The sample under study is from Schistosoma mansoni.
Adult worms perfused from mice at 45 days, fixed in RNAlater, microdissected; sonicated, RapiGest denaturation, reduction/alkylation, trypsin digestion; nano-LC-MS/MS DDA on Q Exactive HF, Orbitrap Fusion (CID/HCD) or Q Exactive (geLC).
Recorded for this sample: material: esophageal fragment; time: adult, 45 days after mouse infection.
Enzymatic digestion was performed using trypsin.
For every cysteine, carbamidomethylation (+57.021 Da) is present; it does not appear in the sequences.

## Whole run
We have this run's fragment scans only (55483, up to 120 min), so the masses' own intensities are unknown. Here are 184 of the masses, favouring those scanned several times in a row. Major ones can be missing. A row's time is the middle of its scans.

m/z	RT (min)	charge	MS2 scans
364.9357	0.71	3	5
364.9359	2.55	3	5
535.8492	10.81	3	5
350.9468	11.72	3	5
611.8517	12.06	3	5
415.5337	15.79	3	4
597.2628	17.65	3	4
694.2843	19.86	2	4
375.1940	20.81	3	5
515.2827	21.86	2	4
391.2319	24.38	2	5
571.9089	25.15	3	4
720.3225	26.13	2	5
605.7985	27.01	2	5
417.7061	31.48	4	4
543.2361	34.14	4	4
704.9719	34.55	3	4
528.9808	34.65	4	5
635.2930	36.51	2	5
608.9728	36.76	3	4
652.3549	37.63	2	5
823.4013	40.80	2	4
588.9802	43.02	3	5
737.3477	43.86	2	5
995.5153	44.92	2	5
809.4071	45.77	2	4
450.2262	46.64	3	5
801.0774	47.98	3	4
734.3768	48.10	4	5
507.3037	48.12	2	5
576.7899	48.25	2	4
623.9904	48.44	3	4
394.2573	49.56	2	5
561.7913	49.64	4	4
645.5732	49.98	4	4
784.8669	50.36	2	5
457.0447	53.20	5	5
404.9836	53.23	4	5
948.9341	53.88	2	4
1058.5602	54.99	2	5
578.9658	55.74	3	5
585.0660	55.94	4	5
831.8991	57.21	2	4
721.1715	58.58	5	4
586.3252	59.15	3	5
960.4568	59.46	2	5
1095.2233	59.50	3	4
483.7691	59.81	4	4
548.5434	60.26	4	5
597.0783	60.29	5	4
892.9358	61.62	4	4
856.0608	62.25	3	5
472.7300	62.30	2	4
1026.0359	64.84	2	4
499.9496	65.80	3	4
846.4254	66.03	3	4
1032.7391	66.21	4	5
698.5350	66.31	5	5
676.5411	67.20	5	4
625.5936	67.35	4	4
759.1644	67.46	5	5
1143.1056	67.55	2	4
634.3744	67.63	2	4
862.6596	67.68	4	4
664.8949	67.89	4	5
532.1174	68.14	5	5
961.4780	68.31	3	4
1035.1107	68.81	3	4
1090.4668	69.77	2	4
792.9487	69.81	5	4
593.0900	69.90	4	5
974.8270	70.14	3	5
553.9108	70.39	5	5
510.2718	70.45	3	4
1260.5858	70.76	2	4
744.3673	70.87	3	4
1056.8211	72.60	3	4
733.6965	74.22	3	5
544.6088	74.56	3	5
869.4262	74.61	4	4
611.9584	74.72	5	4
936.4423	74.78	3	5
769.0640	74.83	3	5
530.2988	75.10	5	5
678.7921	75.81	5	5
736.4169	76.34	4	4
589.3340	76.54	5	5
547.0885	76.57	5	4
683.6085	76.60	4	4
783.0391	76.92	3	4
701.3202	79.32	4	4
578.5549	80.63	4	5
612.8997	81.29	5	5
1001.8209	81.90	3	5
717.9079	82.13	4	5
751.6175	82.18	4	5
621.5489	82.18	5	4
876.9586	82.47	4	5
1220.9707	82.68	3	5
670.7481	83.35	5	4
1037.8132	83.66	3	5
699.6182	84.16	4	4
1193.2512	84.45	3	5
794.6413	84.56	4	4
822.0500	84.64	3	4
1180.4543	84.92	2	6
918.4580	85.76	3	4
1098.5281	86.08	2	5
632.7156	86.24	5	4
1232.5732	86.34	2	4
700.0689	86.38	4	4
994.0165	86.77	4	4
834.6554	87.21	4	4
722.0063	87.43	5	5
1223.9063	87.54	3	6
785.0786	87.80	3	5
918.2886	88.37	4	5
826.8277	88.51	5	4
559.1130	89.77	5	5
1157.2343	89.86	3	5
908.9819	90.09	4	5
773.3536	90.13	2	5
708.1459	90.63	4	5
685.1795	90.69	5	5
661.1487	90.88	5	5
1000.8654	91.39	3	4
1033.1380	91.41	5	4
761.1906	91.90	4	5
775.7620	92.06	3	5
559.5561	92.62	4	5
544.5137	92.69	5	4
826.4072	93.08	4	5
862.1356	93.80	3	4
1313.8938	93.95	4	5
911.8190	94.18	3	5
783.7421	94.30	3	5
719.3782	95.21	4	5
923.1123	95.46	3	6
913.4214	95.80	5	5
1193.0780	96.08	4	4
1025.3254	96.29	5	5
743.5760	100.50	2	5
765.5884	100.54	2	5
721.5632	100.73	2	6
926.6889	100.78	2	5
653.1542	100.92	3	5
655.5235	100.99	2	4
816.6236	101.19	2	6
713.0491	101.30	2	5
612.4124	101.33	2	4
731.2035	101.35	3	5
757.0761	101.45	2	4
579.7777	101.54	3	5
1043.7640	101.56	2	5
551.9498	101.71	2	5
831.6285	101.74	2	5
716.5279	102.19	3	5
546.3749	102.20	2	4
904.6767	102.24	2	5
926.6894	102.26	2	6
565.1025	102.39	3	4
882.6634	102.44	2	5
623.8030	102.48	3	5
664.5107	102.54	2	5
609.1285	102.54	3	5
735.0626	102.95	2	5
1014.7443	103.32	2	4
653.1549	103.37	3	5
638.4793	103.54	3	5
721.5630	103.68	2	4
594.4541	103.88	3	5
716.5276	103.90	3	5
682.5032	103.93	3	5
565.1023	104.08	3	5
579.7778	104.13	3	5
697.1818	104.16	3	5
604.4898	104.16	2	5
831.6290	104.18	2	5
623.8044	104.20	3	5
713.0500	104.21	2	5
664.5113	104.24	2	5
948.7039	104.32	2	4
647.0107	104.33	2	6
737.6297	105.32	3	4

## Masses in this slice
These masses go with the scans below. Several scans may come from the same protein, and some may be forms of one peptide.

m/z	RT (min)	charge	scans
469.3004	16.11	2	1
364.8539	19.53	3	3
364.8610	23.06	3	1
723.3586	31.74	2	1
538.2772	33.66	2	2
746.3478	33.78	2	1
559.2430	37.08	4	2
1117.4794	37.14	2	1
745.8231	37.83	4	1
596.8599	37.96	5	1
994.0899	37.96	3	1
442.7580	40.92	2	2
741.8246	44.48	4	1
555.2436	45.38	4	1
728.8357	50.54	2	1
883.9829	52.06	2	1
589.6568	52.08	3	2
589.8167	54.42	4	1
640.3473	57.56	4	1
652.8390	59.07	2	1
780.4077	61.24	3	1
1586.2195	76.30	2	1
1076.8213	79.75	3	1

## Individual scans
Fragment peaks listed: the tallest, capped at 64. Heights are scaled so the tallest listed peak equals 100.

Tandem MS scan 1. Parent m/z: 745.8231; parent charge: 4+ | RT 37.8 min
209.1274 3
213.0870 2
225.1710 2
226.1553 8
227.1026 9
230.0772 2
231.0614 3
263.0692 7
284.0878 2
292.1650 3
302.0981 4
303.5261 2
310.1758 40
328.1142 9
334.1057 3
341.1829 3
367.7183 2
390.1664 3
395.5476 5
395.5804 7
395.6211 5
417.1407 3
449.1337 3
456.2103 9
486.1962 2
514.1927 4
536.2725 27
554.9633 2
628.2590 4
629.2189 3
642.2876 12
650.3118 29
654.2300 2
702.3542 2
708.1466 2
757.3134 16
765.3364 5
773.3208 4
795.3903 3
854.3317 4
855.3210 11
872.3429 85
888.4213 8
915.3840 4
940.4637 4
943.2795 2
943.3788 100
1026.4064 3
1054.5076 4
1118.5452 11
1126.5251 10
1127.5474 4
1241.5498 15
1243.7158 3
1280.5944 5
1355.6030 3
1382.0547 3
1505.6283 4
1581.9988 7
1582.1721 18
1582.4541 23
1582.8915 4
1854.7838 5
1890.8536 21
Possible sequences:
- KPDDWDDAM[+15.9949]DGEWERPQKDNPEYK, 99%
Source protein: Calreticulin (Q06814)
Peaks accounted for: 310.1758 -> y2 | 536.2725 -> y4 | 650.3118 -> y5 | 765.3364 -> y6 | 1118.5452 -> y9 | 702.3542 -> y11^2+ | 795.3903 -> y12^2+ | 888.4213 -> y14^2+ | 1890.8536 -> y15 | 226.1553 -> b2 | 341.1829 -> b3 | 456.2103 -> b4 | 642.2876 -> b5 | 757.3134 -> b6 | 872.3429 -> b7 | 943.3788 -> b8 | 292.1650 -> y2-H2O | 209.1274 -> b2-NH3 | 854.3317 -> b7-H2O | 855.3210 -> b7-NH3 | 915.3840 -> a8 | 213.0870 -> internal PD | 227.1026 -> internal PE | 230.0772 -> internal DN | 231.0614 -> internal DD | 263.0692 -> internal M[+15.9949]D | 302.0981 -> internal DDA | 328.1142 -> internal PDD | 334.1057 -> internal DAM[+15.9949] | 390.1664 -> internal PEY | 417.1407 -> internal DDW | 449.1337 -> internal DDAM[+15.9949] | 514.1927 -> internal PDDW | 629.2189 -> internal PDDWD

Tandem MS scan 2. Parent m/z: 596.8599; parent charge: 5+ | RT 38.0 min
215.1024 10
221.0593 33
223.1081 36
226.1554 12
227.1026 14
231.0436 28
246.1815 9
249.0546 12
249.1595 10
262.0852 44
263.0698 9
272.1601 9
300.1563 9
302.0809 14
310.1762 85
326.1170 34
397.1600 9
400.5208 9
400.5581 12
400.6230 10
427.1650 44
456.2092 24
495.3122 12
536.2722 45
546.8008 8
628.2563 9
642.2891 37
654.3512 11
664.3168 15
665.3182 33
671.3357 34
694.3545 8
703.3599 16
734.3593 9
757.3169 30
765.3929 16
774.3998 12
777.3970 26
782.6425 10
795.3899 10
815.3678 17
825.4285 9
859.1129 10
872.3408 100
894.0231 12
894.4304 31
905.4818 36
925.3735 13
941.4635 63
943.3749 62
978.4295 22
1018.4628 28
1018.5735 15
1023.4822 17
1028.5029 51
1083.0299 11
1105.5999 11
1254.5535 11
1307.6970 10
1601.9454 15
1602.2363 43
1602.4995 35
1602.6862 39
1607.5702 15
Same neutral mass as scan 1, in a different charge state and at about the same time. Recurring here: that scan's b4, b5, b6, b7, b8, y2, y4 and y12^2+.
Possible sequences:
- KPDDWDDAM[+15.9949]DGEWERPQKDNPEYK, 90%
Source protein: Calreticulin (Q06814)
Peaks accounted for: 310.1762 -> y2 | 536.2722 -> y4 | 795.3899 -> y12^2+ | 226.1554 -> b2 | 456.2092 -> b4 | 642.2891 -> b5 | 757.3169 -> b6 | 872.3408 -> b7 | 943.3749 -> b8 | 925.3735 -> b8-H2O

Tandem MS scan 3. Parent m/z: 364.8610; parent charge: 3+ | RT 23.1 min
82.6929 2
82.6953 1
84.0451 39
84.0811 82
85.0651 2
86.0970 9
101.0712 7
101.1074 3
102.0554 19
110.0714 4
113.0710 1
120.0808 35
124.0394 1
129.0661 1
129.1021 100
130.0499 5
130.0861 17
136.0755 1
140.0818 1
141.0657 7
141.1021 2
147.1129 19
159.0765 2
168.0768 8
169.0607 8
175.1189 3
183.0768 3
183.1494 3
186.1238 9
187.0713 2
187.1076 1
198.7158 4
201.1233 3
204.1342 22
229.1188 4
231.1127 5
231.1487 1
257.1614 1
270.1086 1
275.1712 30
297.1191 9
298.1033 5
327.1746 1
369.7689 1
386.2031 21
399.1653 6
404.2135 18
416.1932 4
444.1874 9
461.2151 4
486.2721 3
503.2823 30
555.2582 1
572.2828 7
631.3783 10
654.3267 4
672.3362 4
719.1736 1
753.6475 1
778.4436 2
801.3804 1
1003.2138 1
Possible sequences:
- QGEFKVEAGK, 99%
Source protein: Calreticulin (Q06814)
Peaks accounted for: 147.1129 -> y1 | 204.1342 -> y2 | 275.1712 -> y3 | 404.2135 -> y4 | 503.2823 -> y5 | 631.3783 -> y6 | 778.4436 -> y7 | 129.1021 -> y1-H2O | 130.0861 -> y1-NH3 | 186.1238 -> y2-H2O | 187.1076 -> y2-NH3 | 257.1614 -> y3-H2O | 386.2031 -> y4-H2O | 168.0768 -> b2-H2O | 169.0607 -> b2-NH3 | 297.1191 -> b3-H2O | 298.1033 -> b3-NH3 | 444.1874 -> b4-H2O | 572.2828 -> b5-H2O | 672.3362 -> b6-NH3 | 801.3804 -> b7-NH3 | 101.0712 -> a1 | 129.0661 -> internal AG | 159.0765 -> internal GE-CO | 187.0713 -> internal GE | 201.1233 -> internal VE-CO | 229.1188 -> internal VE | 84.0451 -> immonium E-H2O | 84.0811 -> immonium K-NH3 | 101.1074 -> immonium K | 102.0554 -> immonium E | 120.0808 -> immonium F

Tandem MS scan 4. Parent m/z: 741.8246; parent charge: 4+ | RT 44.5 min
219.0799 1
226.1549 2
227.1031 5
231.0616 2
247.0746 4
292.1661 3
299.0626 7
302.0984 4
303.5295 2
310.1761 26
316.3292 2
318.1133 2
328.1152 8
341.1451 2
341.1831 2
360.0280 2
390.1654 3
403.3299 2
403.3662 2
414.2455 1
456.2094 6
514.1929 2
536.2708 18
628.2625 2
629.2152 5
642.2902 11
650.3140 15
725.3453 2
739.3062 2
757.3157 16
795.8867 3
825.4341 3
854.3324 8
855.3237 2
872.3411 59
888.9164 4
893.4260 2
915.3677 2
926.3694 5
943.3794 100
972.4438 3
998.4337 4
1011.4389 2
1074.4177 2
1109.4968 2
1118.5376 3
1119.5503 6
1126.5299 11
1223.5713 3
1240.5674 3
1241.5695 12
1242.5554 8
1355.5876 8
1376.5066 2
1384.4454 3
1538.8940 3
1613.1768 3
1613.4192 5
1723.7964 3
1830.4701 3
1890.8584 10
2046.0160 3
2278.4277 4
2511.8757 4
Relative to scan 2, the neutral mass is about 15.99 Da lighter. The peaks in common include scan 2's b2, b4, b5, b6, b7, b8, y2 and y4.
Possible sequences:
- KPDDWDDAMDGEWERPQKDNPEYK, 99%
Source protein: Calreticulin (Q06814)
Peaks accounted for: 310.1761 -> y2 | 536.2708 -> y4 | 650.3140 -> y5 | 1118.5376 -> y9 | 1890.8584 -> y15 | 226.1549 -> b2 | 341.1831 -> b3 | 456.2094 -> b4 | 642.2902 -> b5 | 757.3157 -> b6 | 872.3411 -> b7 | 943.3794 -> b8 | 1074.4177 -> b9 | 292.1661 -> y2-H2O | 739.3062 -> b6-H2O | 854.3324 -> b7-H2O | 219.0799 -> internal MD-CO | 227.1031 -> internal PE | 231.0616 -> internal DD | 247.0746 -> internal MD | 302.0984 -> internal DDA | 318.1133 -> internal DAM | 328.1152 -> internal PDD | 341.1451 -> internal NPE | 390.1654 -> internal PEY | 514.1929 -> internal PDDW | 629.2152 -> internal PDDWD

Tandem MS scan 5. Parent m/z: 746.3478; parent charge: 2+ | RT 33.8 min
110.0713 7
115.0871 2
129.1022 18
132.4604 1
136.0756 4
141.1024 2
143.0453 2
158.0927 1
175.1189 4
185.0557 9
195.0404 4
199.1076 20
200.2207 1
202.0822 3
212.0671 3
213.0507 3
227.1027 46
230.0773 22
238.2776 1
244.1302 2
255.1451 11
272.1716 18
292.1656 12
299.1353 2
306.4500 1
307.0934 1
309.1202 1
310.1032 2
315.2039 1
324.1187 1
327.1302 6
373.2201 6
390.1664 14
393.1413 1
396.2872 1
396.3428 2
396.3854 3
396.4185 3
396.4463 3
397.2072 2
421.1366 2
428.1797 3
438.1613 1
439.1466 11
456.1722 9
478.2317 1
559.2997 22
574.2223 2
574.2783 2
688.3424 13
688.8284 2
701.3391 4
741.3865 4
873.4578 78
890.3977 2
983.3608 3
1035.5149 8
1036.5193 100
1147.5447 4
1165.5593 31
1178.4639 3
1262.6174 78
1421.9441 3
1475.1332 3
Possible sequences:
- DNPEYKGEWTPR, 99%
Source protein: Calreticulin (Q06814)
Peaks accounted for: 175.1189 -> y1 | 272.1716 -> y2 | 373.2201 -> y3 | 559.2997 -> y4 | 688.3424 -> y5 | 873.4578 -> y7 | 1036.5193 -> y8 | 1165.5593 -> y9 | 1262.6174 -> y10 | 688.8284 -> y11^2+ | 230.0773 -> b2 | 327.1302 -> b3 | 456.1722 -> b4 | 158.0927 -> y1-NH3 | 255.1451 -> y2-NH3 | 1147.5447 -> y9-H2O | 574.2783 -> y9-H2O^2+ | 212.0671 -> b2-H2O | 213.0507 -> b2-NH3 | 309.1202 -> b3-H2O | 310.1032 -> b3-NH3 | 438.1613 -> b4-H2O | 439.1466 -> b4-NH3 | 202.0822 -> a2 | 299.1353 -> a3 | 428.1797 -> a4 | 199.1076 -> internal TP | 227.1027 -> internal PE | 292.1656 -> internal YK | 390.1664 -> internal PEY | 478.2317 -> internal EYKG | 136.0756 -> immonium Y

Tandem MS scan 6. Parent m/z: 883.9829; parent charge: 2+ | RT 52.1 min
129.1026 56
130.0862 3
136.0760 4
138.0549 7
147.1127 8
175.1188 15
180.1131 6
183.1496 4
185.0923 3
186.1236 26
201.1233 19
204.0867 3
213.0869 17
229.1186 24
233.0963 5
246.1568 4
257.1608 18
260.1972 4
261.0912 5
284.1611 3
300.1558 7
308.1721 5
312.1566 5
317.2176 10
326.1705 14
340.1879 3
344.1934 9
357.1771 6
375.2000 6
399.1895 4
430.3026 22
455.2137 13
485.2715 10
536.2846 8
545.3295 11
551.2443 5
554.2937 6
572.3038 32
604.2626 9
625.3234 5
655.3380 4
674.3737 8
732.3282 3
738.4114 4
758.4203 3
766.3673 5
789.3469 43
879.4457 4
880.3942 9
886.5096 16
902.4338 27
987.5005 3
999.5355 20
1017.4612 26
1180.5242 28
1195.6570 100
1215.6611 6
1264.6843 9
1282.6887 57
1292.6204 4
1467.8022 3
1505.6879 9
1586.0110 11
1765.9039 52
Possible sequences:
- VEAGKSPVDPIEDLGLK, 99%
Source protein: Calreticulin (Q06814)
Peaks accounted for: 147.1127 -> y1 | 260.1972 -> y2 | 317.2176 -> y3 | 430.3026 -> y4 | 545.3295 -> y5 | 674.3737 -> y6 | 999.5355 -> y9 | 1195.6570 -> y11 | 1282.6887 -> y12 | 1467.8022 -> y14 | 229.1186 -> b2 | 300.1558 -> b3 | 357.1771 -> b4 | 485.2715 -> b5 | 572.3038 -> b6 | 129.1026 -> y1-H2O | 130.0862 -> y1-NH3 | 1264.6843 -> y12-H2O | 554.2937 -> b6-H2O | 201.1233 -> a2 | 185.0923 -> internal SP | 186.1236 -> internal GK | 213.0869 -> internal DP | 257.1608 -> internal AGK | 284.1611 -> internal SPV | 312.1566 -> internal PVD | 326.1705 -> internal DPI | 340.1879 -> internal PIE | 344.1934 -> internal AGKS | 399.1895 -> internal SPVD | 455.2137 -> internal DPIE | 625.3234 -> internal PIEDLG

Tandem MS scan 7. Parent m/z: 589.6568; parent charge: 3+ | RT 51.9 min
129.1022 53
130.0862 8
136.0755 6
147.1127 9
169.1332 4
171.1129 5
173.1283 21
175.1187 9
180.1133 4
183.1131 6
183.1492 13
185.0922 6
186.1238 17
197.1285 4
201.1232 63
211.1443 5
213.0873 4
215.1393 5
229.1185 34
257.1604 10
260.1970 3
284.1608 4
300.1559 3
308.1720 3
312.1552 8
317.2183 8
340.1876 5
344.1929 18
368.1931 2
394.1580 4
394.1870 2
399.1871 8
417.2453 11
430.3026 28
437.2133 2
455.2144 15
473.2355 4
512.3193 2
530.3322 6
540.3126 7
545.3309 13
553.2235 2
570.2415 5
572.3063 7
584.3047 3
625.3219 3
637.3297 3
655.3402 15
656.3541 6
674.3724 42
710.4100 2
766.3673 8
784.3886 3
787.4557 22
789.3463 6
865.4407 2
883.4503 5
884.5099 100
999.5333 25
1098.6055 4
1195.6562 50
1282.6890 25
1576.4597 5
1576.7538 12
Same neutral mass as scan 6, at another charge and at about the same time. Recurring here: that scan's y2, y3, y4, y5, y6, y9, y11 and y12.
Possible sequences:
- VEAGKSPVDPIEDLGLK, 99%
Source protein: Calreticulin (Q06814)
Peaks accounted for: 147.1127 -> y1 | 260.1970 -> y2 | 317.2183 -> y3 | 430.3026 -> y4 | 545.3309 -> y5 | 674.3724 -> y6 | 787.4557 -> y7 | 884.5099 -> y8 | 999.5333 -> y9 | 1098.6055 -> y10 | 1195.6562 -> y11 | 1282.6890 -> y12 | 229.1185 -> b2 | 300.1559 -> b3 | 572.3063 -> b6 | 883.4503 -> b9 | 129.1022 -> y1-H2O | 130.0862 -> y1-NH3 | 865.4407 -> b9-H2O | 201.1232 -> a2 | 169.1332 -> internal PV-CO | 171.1129 -> internal LG | 183.1492 -> internal PI-CO | 185.0922 -> internal SP | 186.1238 -> internal GK | 197.1285 -> internal PV | 211.1443 -> internal PI | 213.0873 -> internal DP | 257.1604 -> internal AGK | 284.1608 -> internal SPV | 312.1552 -> internal PVD | 340.1876 -> internal PIE | 344.1929 -> internal AGKS | 399.1871 -> internal SPVD | 455.2144 -> internal DPIE | 625.3219 -> internal PIEDLG

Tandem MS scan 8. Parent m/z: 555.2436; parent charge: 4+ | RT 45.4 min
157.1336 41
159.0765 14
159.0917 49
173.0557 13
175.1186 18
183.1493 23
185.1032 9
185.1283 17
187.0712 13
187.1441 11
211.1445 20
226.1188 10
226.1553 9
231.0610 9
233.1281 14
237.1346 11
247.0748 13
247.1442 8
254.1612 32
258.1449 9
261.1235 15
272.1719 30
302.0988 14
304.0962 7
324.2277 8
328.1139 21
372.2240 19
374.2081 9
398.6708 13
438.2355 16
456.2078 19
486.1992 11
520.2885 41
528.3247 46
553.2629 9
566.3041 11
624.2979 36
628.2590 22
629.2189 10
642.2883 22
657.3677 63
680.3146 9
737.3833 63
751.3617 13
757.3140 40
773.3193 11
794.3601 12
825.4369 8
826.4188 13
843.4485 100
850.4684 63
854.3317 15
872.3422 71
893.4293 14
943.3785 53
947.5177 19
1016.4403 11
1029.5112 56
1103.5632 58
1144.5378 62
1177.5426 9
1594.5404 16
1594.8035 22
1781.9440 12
Against scan 4, this peptide measures about 746.32 Da lighter. The peaks in common include that scan's b2, b4, b5, b6, b7 and b8. Moved by the same mass: scan 4's y9 to 372.2240 (y3 here), y15 to 1144.5378 (y9 here).
Possible sequences:
- KPDDWDDAMDGEWERPQK, 99%
Source protein: Calreticulin (Q06814)
Peaks accounted for: 372.2240 -> y3 | 528.3247 -> y4 | 657.3677 -> y5 | 843.4485 -> y6 | 1029.5112 -> y8 | 1144.5378 -> y9 | 226.1553 -> b2 | 456.2078 -> b4 | 642.2883 -> b5 | 757.3140 -> b6 | 872.3422 -> b7 | 943.3785 -> b8 | 258.1449 -> y2-NH3 | 825.4369 -> y6-H2O | 826.4188 -> y6-NH3 | 854.3317 -> b7-H2O | 159.0765 -> internal DA-CO | 173.0557 -> internal DG | 187.0712 -> internal DA | 226.1188 -> internal PQ | 231.0610 -> internal DD | 247.0748 -> internal MD | 254.1612 -> internal RP | 302.0988 -> internal DDA | 304.0962 -> internal MDG | 328.1139 -> internal PDD | 629.2189 -> internal PDDWD | 159.0917 -> immonium W

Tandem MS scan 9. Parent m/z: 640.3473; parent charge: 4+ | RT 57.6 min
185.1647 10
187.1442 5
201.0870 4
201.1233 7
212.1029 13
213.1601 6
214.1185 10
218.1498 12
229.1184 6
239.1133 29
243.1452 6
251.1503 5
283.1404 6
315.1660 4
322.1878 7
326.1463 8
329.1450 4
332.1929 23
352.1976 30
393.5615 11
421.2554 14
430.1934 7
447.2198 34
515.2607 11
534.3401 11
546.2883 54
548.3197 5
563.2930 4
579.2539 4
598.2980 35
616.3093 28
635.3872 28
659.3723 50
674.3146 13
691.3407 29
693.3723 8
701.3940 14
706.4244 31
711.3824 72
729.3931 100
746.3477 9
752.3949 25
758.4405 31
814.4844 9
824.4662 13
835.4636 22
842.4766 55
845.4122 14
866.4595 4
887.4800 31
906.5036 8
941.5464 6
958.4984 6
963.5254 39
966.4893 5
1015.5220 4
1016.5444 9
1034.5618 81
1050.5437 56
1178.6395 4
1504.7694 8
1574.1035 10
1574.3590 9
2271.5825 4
Possible sequences:
- THLYTLIVNPNNKYEVLVDNAK, 99%
Source protein: Calreticulin (Q06814)
Peaks accounted for: 218.1498 -> y2 | 332.1929 -> y3 | 447.2198 -> y4 | 546.2883 -> y5 | 659.3723 -> y6 | 758.4405 -> y7 | 887.4800 -> y8 | 1050.5437 -> y9 | 1178.6395 -> y10 | 752.3949 -> y13^2+ | 239.1133 -> b2 | 352.1976 -> b3 | 515.2607 -> b4 | 616.3093 -> b5 | 729.3931 -> b6 | 842.4766 -> b7 | 941.5464 -> b8 | 201.1233 -> y2-NH3 | 315.1660 -> y3-NH3 | 430.1934 -> y4-NH3 | 963.5254 -> y17-NH3^2+ | 598.2980 -> b5-H2O | 711.3824 -> b6-H2O | 824.4662 -> b7-H2O | 701.3940 -> a6 | 814.4844 -> a7 | 185.1647 -> internal IV-CO | 212.1029 -> internal NP | 213.1601 -> internal IV | 214.1185 -> internal VN | 229.1184 -> internal EV | 243.1452 -> internal NK | 251.1503 -> internal HL | 326.1463 -> internal NPN | 329.1450 -> internal VDN | 746.3477 -> internal PNNKYE
Further peaks fit a co-eluting peptide: GKDIYNPVAGAEATIVFR, 3+, precursor 641.01. Ions: 322.1878 -> y2 | 421.2554 -> y3 | 534.3401 -> y4 | 635.3872 -> y5 | 691.3407 -> b6 | 706.4244 -> y6 | 835.4636 -> y7 | 906.5036 -> y8 | 958.4984 -> b9 | 1015.5220 -> b10 | 1034.5618 -> y10

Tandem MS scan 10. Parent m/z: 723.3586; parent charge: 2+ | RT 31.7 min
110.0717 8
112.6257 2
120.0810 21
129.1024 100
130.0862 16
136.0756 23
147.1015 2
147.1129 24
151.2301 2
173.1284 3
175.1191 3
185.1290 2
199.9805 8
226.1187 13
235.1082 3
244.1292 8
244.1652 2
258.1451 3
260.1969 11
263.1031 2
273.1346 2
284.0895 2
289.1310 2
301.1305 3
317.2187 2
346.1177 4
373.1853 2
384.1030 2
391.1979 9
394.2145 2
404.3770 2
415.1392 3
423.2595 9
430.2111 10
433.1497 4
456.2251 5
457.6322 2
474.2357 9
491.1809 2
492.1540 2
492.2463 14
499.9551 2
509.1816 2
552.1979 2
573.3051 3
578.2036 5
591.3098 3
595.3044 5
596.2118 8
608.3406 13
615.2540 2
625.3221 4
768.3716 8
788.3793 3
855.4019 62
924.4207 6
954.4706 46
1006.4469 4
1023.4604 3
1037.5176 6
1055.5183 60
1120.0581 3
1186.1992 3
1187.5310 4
Possible sequences:
- FDKTVSCGGAYIK, 99%
Source protein: Calreticulin (Q06814)
Peaks accounted for: 147.1129 -> y1 | 260.1969 -> y2 | 423.2595 -> y3 | 608.3406 -> y6 | 768.3716 -> y7 | 855.4019 -> y8 | 954.4706 -> y9 | 1055.5183 -> y10 | 263.1031 -> b2 | 391.1979 -> b3 | 492.2463 -> b4 | 591.3098 -> b5 | 1023.4604 -> b10 | 129.1024 -> y1-H2O | 130.0862 -> y1-NH3 | 1037.5176 -> y10-H2O | 373.1853 -> b3-H2O | 474.2357 -> b4-H2O | 573.3051 -> b5-H2O | 235.1082 -> a2 | 244.1292 -> internal DK | 346.1177 -> internal CGGA | 120.0810 -> immonium F | 136.0756 -> immonium Y

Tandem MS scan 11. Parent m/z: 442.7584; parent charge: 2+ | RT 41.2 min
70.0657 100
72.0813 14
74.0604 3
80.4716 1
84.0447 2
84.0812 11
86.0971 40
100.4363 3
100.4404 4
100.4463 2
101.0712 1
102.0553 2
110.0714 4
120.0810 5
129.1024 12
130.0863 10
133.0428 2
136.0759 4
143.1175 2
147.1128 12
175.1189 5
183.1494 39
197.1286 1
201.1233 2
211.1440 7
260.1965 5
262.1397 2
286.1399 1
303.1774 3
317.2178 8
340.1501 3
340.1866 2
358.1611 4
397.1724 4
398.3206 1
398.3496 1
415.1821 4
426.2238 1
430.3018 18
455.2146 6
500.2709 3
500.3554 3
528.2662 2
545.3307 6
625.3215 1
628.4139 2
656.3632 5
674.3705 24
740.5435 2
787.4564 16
Against scan 7, this peptide measures about 882.45 Da lighter. Shared peaks include that scan's y1, y2, y3, y4, y5, y6 and y7.
Possible sequences:
- PIEDLGLK, 99%
Source protein: Calreticulin (Q06814)
Peaks accounted for: 147.1128 -> y1 | 260.1965 -> y2 | 317.2178 -> y3 | 430.3018 -> y4 | 545.3307 -> y5 | 674.3705 -> y6 | 787.4564 -> y7 | 211.1440 -> b2 | 340.1866 -> b3 | 455.2146 -> b4 | 625.3215 -> b6 | 129.1024 -> y1-H2O | 130.0863 -> y1-NH3 | 656.3632 -> y6-H2O | 183.1494 -> a2 | 286.1399 -> internal DLG | 340.1501 -> internal IED-H2O | 358.1611 -> internal IED | 415.1821 -> internal EDLG | 70.0657 -> immonium P | 84.0447 -> immonium E-H2O | 84.0812 -> immonium K-NH3 | 86.0971 -> immonium L/I | 102.0553 -> immonium E

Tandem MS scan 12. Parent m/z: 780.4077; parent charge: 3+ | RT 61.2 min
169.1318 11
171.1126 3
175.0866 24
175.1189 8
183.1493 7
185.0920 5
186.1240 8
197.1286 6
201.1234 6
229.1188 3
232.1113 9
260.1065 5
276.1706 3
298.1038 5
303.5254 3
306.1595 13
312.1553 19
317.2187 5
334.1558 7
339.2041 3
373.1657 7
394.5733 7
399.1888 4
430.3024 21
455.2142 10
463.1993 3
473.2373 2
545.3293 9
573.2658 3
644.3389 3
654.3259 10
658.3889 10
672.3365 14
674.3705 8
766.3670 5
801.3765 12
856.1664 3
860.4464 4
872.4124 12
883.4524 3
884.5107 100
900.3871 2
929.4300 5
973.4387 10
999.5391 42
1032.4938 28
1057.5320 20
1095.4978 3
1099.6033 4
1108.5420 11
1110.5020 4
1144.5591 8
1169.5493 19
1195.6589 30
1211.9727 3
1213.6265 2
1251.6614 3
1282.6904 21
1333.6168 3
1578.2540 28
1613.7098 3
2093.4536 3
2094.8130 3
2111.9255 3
Compared with scan 6, this peptide measures about 572.25 Da heavier. Recurring here: scan 6's y3, y4, y5, y6, y9, y11 and y12. Moved by the same mass: scan 6's b2 to 801.3765 (b7 here), b3 to 872.4124 (b8 here), b4 to 929.4300 (b9 here), b5 to 1057.5320 (b10 here), b6 to 1144.5591 (b11 here).
Possible sequences:
- [-17.0265]-QGEFKVEAGKSPVDPIEDLGLK, 99%
Source protein: Calreticulin (Q06814)
Peaks accounted for: 317.2187 -> y3 | 430.3024 -> y4 | 545.3293 -> y5 | 674.3705 -> y6 | 884.5107 -> y8 | 999.5391 -> y9 | 1195.6589 -> y11 | 1282.6904 -> y12 | 298.1038 -> b3 | 573.2658 -> b5 | 672.3365 -> b6 | 801.3765 -> b7 | 872.4124 -> b8 | 929.4300 -> b9 | 1057.5320 -> b10 | 1144.5591 -> b11 | 654.3259 -> b6-H2O | 644.3389 -> a6 | 169.1318 -> internal PV-CO | 171.1126 -> internal LG | 185.0920 -> internal SP | 186.1240 -> internal GK | 197.1286 -> internal PV | 201.1234 -> internal VE-CO | 229.1188 -> internal VE | 276.1706 -> internal FK | 312.1553 -> internal PVD | 399.1888 -> internal SPVD | 455.2142 -> internal DPIE
Further peaks fit a co-eluting peptide: FWEVISDEHGIDPTGTYHGDSDLQLER, 4+, precursor 779.86. Ions: 175.1189 -> y1 | 334.1558 -> b2 | 463.1993 -> b3 | 658.3889 -> y5 | 860.4464 -> y7 | 1032.4938 -> y9 | 1169.5493 -> y10

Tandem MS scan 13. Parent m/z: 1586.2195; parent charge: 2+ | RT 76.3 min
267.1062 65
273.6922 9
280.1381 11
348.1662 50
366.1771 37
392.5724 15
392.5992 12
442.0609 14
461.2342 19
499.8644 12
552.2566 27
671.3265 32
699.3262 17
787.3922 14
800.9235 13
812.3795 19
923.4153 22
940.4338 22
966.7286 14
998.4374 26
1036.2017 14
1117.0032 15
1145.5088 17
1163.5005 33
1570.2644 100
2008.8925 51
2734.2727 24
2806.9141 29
Possible sequences:
- HEVWFSETFPNESIENWVQSTYNAEK, 90%
Source protein: Calreticulin (Q06814)
Peaks accounted for: 461.2342 -> y4 | 812.3795 -> y7 | 940.4338 -> y8 | 2008.8925 -> y17 | 267.1062 -> b2 | 366.1771 -> b3 | 552.2566 -> b4 | 699.3262 -> b5 | 1163.5005 -> b9 | 923.4153 -> y8-NH3 | 348.1662 -> b3-H2O | 998.4374 -> b8-H2O | 1145.5088 -> b9-H2O | 671.3265 -> a5

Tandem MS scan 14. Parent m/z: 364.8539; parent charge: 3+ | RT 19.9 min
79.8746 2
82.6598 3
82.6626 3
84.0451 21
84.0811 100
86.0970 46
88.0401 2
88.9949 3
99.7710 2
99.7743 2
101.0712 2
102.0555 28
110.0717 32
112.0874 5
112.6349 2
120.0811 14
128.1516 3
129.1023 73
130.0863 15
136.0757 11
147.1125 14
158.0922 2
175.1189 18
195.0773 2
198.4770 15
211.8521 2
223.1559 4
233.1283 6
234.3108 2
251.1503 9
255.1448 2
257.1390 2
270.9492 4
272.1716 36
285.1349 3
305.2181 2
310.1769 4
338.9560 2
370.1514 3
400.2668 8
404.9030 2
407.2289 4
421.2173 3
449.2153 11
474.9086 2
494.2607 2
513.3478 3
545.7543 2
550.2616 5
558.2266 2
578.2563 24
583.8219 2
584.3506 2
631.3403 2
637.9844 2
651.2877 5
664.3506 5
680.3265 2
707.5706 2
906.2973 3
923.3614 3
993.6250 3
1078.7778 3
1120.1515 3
Possible sequences:
- KFHGESPYK, 99%
Source protein: Calreticulin (Q06814)
Peaks accounted for: 147.1125 -> y1 | 310.1769 -> y2 | 407.2289 -> y3 | 494.2607 -> y4 | 680.3265 -> y6 | 129.1023 -> y1-H2O | 130.0863 -> y1-NH3 | 84.0451 -> immonium E-H2O | 84.0811 -> immonium K-NH3 | 102.0555 -> immonium E | 110.0717 -> immonium H | 120.0811 -> immonium F | 136.0757 -> immonium Y

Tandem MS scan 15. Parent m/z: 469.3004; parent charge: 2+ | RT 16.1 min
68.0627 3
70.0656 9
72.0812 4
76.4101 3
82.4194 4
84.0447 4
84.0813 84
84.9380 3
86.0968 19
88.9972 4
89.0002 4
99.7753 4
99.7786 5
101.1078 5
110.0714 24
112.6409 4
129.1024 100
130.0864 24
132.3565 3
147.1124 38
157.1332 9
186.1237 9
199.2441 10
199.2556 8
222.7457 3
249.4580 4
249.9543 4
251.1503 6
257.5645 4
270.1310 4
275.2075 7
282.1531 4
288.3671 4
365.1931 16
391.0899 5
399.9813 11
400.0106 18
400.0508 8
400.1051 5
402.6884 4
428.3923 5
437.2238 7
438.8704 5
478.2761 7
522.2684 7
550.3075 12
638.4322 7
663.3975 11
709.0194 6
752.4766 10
Possible sequences:
- GKNHLIKK, 99%
Source protein: Calreticulin (Q06814)
Peaks accounted for: 147.1124 -> y1 | 275.2075 -> y2 | 638.4322 -> y5 | 752.4766 -> y6 | 186.1237 -> b2 | 437.2238 -> b4 | 550.3075 -> b5 | 663.3975 -> b6 | 129.1024 -> y1-H2O | 130.0864 -> y1-NH3 | 282.1531 -> b3-H2O | 365.1931 -> internal NHL | 478.2761 -> internal NHLI | 84.0813 -> immonium K-NH3 | 86.0968 -> immonium L/I | 101.1078 -> immonium K | 110.0714 -> immonium H

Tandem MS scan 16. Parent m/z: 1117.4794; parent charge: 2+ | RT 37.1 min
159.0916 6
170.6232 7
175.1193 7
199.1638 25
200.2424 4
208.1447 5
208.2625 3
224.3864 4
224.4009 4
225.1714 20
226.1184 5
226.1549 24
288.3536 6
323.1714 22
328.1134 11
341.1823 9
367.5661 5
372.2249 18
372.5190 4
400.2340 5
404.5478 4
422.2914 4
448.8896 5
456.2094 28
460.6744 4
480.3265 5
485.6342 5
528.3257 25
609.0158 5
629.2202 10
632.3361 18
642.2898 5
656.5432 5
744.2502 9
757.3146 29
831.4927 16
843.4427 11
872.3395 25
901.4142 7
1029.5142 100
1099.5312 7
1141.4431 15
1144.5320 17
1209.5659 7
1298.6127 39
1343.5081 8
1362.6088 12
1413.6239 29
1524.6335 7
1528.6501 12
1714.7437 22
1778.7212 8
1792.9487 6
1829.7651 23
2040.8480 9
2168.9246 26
Relative to scan 8, this peptide measures about 16.00 Da heavier. Shared peaks include that scan's b5, b6, b7, y3, y4, y6, y8 and y9.
Possible sequences:
- KPDDWDDAM[+15.9949]DGEWERPQK, 99%
Source protein: Calreticulin (Q06814)
Peaks accounted for: 372.2249 -> y3 | 528.3257 -> y4 | 843.4427 -> y6 | 1029.5142 -> y8 | 1144.5320 -> y9 | 1362.6088 -> y11 | 1778.7212 -> y14 | 226.1549 -> b2 | 341.1823 -> b3 | 456.2094 -> b4 | 642.2898 -> b5 | 757.3146 -> b6 | 872.3395 -> b7 | 1298.6127 -> y11-CH4SO | 1714.7437 -> y14-CH4SO | 1829.7651 -> y15-CH4SO | 208.1447 -> b2-H2O | 323.1714 -> b3-H2O | 1141.4431 -> b10-CH4SO | 226.1184 -> internal PQ | 328.1134 -> internal PDD | 629.2202 -> internal PDDWD | 744.2502 -> internal PDDWDD | 159.0916 -> immonium W

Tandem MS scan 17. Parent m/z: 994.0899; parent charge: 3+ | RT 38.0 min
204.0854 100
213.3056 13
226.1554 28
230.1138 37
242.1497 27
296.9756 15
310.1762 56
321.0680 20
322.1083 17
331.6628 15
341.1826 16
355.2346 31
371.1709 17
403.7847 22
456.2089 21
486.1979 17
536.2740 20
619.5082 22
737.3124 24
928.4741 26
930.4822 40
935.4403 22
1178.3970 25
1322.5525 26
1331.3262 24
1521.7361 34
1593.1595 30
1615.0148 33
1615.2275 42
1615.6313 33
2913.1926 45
The same neutral mass as scan 2, at another charge and at about the same time. Shared peaks include that scan's b2, b4, y2 and y4.
Possible sequences:
- KPDDWDDAM[+15.9949]DGEWERPQKDNPEYK, 60%
Source protein: Calreticulin (Q06814), if the peptide is right
Peaks accounted for: 310.1762 -> y2 | 536.2740 -> y4 | 226.1554 -> b2 | 341.1826 -> b3 | 456.2089 -> b4

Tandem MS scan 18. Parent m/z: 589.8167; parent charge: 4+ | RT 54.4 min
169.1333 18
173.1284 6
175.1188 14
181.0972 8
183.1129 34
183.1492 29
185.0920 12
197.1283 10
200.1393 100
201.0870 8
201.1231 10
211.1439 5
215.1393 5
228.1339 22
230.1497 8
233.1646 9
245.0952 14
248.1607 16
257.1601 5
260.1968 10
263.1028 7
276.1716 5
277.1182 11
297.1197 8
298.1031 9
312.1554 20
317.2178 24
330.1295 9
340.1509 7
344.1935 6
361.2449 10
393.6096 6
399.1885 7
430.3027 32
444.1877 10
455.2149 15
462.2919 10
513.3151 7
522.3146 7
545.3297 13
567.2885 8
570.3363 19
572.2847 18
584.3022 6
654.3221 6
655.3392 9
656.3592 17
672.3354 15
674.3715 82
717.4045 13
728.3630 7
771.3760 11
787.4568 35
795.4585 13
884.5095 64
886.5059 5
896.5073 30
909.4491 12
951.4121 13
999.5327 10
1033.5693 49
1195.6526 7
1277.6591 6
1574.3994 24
Compared with scan 12, the neutral mass is about 17.04 Da heavier. Recurring here: scan 12's y3, y4, y5, y6, y8, y9 and y11.
Possible sequences:
- QGEFKVEAGKSPVDPIEDLGLK, 90%
Source protein: Calreticulin (Q06814)
Peaks accounted for: 260.1968 -> y2 | 317.2178 -> y3 | 430.3027 -> y4 | 545.3297 -> y5 | 674.3715 -> y6 | 787.4568 -> y7 | 884.5095 -> y8 | 999.5327 -> y9 | 1195.6526 -> y11 | 656.3592 -> y6-H2O | 297.1197 -> b3-H2O | 298.1031 -> b3-NH3 | 444.1877 -> b4-H2O | 572.2847 -> b5-H2O | 672.3354 -> b6-NH3 | 728.3630 -> b14-NH3^2+ | 257.1601 -> internal AGK | 312.1554 -> internal PVD | 344.1935 -> internal AGKS | 399.1885 -> internal SPVD | 455.2149 -> internal DPIE
Further peaks fit a co-eluting peptide: DRTDTGTFGVFGPQLR, 3+, precursor 589.63. Ions: 175.1188 -> y1 | 513.3151 -> y4 | 570.3363 -> y5 | 717.4045 -> y6 | 951.4121 -> b9

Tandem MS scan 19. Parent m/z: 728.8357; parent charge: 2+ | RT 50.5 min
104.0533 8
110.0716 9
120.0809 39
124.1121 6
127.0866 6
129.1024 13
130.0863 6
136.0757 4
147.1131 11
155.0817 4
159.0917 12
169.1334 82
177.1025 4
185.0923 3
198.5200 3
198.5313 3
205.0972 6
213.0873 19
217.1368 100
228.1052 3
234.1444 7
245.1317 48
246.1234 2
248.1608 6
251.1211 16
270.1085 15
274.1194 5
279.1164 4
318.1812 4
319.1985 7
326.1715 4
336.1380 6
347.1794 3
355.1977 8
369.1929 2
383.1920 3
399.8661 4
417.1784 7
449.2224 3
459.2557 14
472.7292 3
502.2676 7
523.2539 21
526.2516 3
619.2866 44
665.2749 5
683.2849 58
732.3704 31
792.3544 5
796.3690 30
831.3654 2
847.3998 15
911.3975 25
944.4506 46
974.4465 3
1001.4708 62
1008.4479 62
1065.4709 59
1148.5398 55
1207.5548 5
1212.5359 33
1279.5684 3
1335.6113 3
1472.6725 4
Possible sequences:
- IMFGPDICGM[+15.9949]ATK, 99%
Source protein: Calreticulin (Q06814)
Peaks accounted for: 147.1131 -> y1 | 248.1608 -> y2 | 319.1985 -> y3 | 523.2539 -> y5 | 683.2849 -> y6 | 796.3690 -> y7 | 911.3975 -> y8 | 1008.4479 -> y9 | 1065.4709 -> y10 | 1212.5359 -> y11 | 245.1317 -> b2 | 449.2224 -> b4 | 129.1024 -> y1-H2O | 130.0863 -> y1-NH3 | 459.2557 -> y5-CH4SO | 619.2866 -> y6-CH4SO | 665.2749 -> y6-H2O | 732.3704 -> y7-CH4SO | 847.3998 -> y8-CH4SO | 944.4506 -> y9-CH4SO | 1001.4708 -> y10-CH4SO | 1148.5398 -> y11-CH4SO | 217.1368 -> a2 | 127.0866 -> internal GP-CO | 155.0817 -> internal GP | 177.1025 -> internal FG-CO | 185.0923 -> internal PD-CO | 205.0972 -> internal FG | 213.0873 -> internal PD | 251.1211 -> internal MF-CO | 270.1085 -> internal GPD | 279.1164 -> internal MF | 326.1715 -> internal PDI | 336.1380 -> internal MFG | 383.1920 -> internal GPDI | 417.1784 -> internal FGPD | 104.0533 -> immonium M | 120.0809 -> immonium F

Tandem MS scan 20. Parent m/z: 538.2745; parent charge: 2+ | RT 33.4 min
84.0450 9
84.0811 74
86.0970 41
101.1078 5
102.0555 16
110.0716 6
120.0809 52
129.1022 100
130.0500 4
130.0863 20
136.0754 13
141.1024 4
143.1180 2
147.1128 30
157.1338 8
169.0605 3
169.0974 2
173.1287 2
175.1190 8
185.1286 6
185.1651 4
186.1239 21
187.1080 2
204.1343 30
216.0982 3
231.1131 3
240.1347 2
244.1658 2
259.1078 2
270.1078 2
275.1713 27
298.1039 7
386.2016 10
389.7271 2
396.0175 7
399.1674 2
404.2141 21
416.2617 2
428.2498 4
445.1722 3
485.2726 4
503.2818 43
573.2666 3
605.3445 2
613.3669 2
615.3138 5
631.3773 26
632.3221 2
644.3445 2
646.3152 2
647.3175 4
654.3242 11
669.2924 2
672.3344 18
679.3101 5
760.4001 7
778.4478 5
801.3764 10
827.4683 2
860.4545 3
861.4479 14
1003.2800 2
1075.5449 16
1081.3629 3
Against scan 3, this peptide measures about 17.03 Da lighter. The peaks in common include scan 3's y1, y2, y3, y4, y5, y6 and y7.
Possible sequences:
- [-17.0265]-QGEFKVEAGK, 99%
Source protein: Calreticulin (Q06814)
Peaks accounted for: 147.1128 -> y1 | 204.1343 -> y2 | 275.1713 -> y3 | 404.2141 -> y4 | 503.2818 -> y5 | 631.3773 -> y6 | 778.4478 -> y7 | 389.7271 -> y7^2+ | 169.0605 -> b2 | 298.1039 -> b3 | 445.1722 -> b4 | 573.2666 -> b5 | 672.3344 -> b6 | 801.3764 -> b7 | 129.1022 -> y1-H2O | 130.0863 -> y1-NH3 | 186.1239 -> y2-H2O | 187.1080 -> y2-NH3 | 386.2016 -> y4-H2O | 485.2726 -> y5-H2O | 613.3669 -> y6-H2O | 654.3242 -> b6-H2O | 84.0450 -> a1 | 270.1078 -> a3 | 644.3445 -> a6 | 1075.5449 -> p | 428.2498 -> internal KVEA | 84.0811 -> immonium K-NH3 | 101.1078 -> immonium K | 102.0555 -> immonium E | 120.0809 -> immonium F

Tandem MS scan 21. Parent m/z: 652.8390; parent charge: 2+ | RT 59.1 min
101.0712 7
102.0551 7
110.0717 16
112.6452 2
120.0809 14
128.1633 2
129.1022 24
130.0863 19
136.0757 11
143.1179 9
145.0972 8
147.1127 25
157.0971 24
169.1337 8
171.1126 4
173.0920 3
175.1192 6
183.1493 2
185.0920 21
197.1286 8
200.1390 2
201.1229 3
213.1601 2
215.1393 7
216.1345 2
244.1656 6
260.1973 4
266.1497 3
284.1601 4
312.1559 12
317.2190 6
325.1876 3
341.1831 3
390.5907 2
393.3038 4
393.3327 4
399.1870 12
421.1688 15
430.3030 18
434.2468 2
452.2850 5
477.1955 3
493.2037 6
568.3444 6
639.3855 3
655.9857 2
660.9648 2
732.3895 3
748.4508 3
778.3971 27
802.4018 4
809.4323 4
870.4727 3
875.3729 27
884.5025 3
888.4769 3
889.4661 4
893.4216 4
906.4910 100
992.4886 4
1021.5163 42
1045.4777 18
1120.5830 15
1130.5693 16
Relative to scan 11, the neutral mass is about 420.16 Da heavier. The peaks in common include scan 11's y1, y2, y3 and y4. Moved by the same mass: that scan's b4 to 875.3729 (b8 here), b6 to 1045.4777 (b10 here).
Possible sequences:
- SPVDPIEDLGLK + a sodium ion in place of a proton (+21.982 Da) (site open), 90%
Source protein: Calreticulin (Q06814)
Peaks accounted for: 147.1127 -> y1 | 260.1973 -> y2 | 317.2190 -> y3 | 430.3030 -> y4 | 809.4323 -> y7 | 906.4910 -> y8 | 1021.5163 -> y9 | 1120.5830 -> y10 | 185.0920 -> b2 | 284.1601 -> b3 | 399.1870 -> b4 | 875.3729 -> b8 | 1045.4777 -> b10 | 129.1022 -> y1-H2O | 130.0863 -> y1-NH3 | 888.4769 -> y8-H2O | 889.4661 -> y8-NH3 | 266.1497 -> b3-H2O | 157.0971 -> a2 | 143.1179 -> internal LG-CO | 169.1337 -> internal PV-CO | 171.1126 -> internal LG | 197.1286 -> internal PV | 312.1559 -> internal PVD | 477.1955 -> internal DPIE[+21.9819]

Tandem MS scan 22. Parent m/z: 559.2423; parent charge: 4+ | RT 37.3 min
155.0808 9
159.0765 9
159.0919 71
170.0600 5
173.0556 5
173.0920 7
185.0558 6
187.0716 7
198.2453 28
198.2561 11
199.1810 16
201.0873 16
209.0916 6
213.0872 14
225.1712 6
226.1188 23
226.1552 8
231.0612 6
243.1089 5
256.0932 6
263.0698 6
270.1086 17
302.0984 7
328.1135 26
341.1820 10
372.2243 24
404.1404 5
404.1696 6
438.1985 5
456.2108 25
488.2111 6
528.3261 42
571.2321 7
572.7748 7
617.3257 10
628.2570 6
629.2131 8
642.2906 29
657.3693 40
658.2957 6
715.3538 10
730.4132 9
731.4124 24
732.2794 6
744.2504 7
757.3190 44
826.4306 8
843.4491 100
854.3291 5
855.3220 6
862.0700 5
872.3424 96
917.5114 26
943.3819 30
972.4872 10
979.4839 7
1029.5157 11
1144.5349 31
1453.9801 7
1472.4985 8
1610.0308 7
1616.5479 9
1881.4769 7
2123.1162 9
Same neutral mass as scan 16, in a different charge state and at about the same time. Recurring here: scan 16's b5, b6, b7, y3, y4, y6, y8 and y9.
Possible sequences:
- KPDDWDDAM[+15.9949]DGEWERPQK, 99%
Source protein: Calreticulin (Q06814)
Peaks accounted for: 372.2243 -> y3 | 528.3261 -> y4 | 657.3693 -> y5 | 843.4491 -> y6 | 972.4872 -> y7 | 1029.5157 -> y8 | 1144.5349 -> y9 | 572.7748 -> y9^2+ | 226.1552 -> b2 | 341.1820 -> b3 | 456.2108 -> b4 | 642.2906 -> b5 | 757.3190 -> b6 | 872.3424 -> b7 | 943.3819 -> b8 | 826.4306 -> y6-NH3 | 438.1985 -> b4-H2O | 854.3291 -> b7-H2O | 855.3220 -> b7-NH3 | 159.0765 -> internal DA-CO | 173.0556 -> internal DG | 187.0716 -> internal DA | 213.0872 -> internal PD | 226.1188 -> internal PQ | 231.0612 -> internal DD | 263.0698 -> internal M[+15.9949]D | 302.0984 -> internal DDA | 328.1135 -> internal PDD | 744.2504 -> internal PDDWDD | 159.0919 -> immonium W

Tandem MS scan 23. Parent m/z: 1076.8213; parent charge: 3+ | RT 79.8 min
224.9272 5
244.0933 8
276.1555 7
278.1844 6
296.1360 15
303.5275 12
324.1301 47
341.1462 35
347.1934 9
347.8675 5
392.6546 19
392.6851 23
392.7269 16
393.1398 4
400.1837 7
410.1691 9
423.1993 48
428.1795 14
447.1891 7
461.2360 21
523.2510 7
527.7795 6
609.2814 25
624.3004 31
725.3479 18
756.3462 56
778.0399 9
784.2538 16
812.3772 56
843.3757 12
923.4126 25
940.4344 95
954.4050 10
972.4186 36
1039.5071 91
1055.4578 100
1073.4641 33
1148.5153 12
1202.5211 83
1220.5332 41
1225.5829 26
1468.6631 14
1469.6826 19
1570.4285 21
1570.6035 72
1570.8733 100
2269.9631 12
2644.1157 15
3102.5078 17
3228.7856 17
Relative to scan 13, the neutral mass is about 57.02 Da heavier. Shared peaks include scan 13's y4, y7 and y8. Shifted by that mass: scan 13's b2 to 324.1301 (b3 here), b3 to 423.1993 (b4 here), b4 to 609.2814 (b5 here), b5 to 756.3462 (b6 here), b9 to 1220.5332 (b10 here).
Possible sequences:
- GHEVWFSETFPNESIENWVQSTYNAEK, 99%
Source protein: Calreticulin (Q06814)
Peaks accounted for: 276.1555 -> y2 | 347.1934 -> y3 | 461.2360 -> y4 | 624.3004 -> y5 | 725.3479 -> y6 | 812.3772 -> y7 | 940.4344 -> y8 | 1039.5071 -> y9 | 1225.5829 -> y10 | 1468.6631 -> y12 | 324.1301 -> b3 | 423.1993 -> b4 | 609.2814 -> b5 | 756.3462 -> b6 | 843.3757 -> b7 | 972.4186 -> b8 | 1073.4641 -> b9 | 1220.5332 -> b10 | 923.4126 -> y8-NH3 | 954.4050 -> b8-H2O | 1055.4578 -> b9-H2O | 1202.5211 -> b10-H2O | 296.1360 -> a3 | 244.0933 -> internal NE | 341.1462 -> internal PNE | 428.1795 -> internal PNES

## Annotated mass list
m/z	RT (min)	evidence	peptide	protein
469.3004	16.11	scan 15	GKNHLIKK	Calreticulin (Q06814)
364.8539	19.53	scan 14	KFHGESPYK	Calreticulin (Q06814)
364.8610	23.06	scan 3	QGEFKVEAGK	Calreticulin (Q06814)
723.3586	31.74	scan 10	FDKTVSCGGAYIK	Calreticulin (Q06814)
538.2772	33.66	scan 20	[-17.0265]-QGEFKVEAGK	Calreticulin (Q06814)
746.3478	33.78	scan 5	DNPEYKGEWTPR	Calreticulin (Q06814)
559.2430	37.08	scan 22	KPDDWDDAM[+15.9949]DGEWERPQK	Calreticulin (Q06814)
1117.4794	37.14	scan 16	KPDDWDDAM[+15.9949]DGEWERPQK	Calreticulin (Q06814)
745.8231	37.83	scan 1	KPDDWDDAM[+15.9949]DGEWERPQKDNPEYK	Calreticulin (Q06814)
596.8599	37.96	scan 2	KPDDWDDAM[+15.9949]DGEWERPQKDNPEYK	Calreticulin (Q06814)
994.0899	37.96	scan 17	KPDDWDDAM[+15.9949]DGEWERPQKDNPEYK (uncertain)	Calreticulin (Q06814), if the peptide is right
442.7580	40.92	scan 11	PIEDLGLK	Calreticulin (Q06814)
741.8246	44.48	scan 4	KPDDWDDAMDGEWERPQKDNPEYK	Calreticulin (Q06814)
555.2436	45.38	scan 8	KPDDWDDAMDGEWERPQK	Calreticulin (Q06814)
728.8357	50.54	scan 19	IMFGPDICGM[+15.9949]ATK	Calreticulin (Q06814)
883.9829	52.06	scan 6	VEAGKSPVDPIEDLGLK	Calreticulin (Q06814)
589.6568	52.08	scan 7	VEAGKSPVDPIEDLGLK	Calreticulin (Q06814)
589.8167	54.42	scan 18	QGEFKVEAGKSPVDPIEDLGLK	Calreticulin (Q06814)
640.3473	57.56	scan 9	THLYTLIVNPNNKYEVLVDNAK	Calreticulin (Q06814)
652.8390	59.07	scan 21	SPVDPIEDLGLK plus a sodium ion in place of a proton (+21.982 Da), site not determined	Calreticulin (Q06814)
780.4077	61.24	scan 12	[-17.0265]-QGEFKVEAGKSPVDPIEDLGLK	Calreticulin (Q06814)
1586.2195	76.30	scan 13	HEVWFSETFPNESIENWVQSTYNAEK	Calreticulin (Q06814)
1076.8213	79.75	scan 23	GHEVWFSETFPNESIENWVQSTYNAEK	Calreticulin (Q06814)

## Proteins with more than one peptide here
- Scans 1, 2, 3, 4, 5, 6, 7, 8, 9, 10, 11, 12, 13, 14, 15, 16, 18, 19, 20, 21, 22 and 23: 15 peptides of Calreticulin (Q06814). These scans cover residues 16-64, 97-109, 119-140, 150-157, 167-188 and 247-276 of its 393 residues. Scan 17 may belong here too.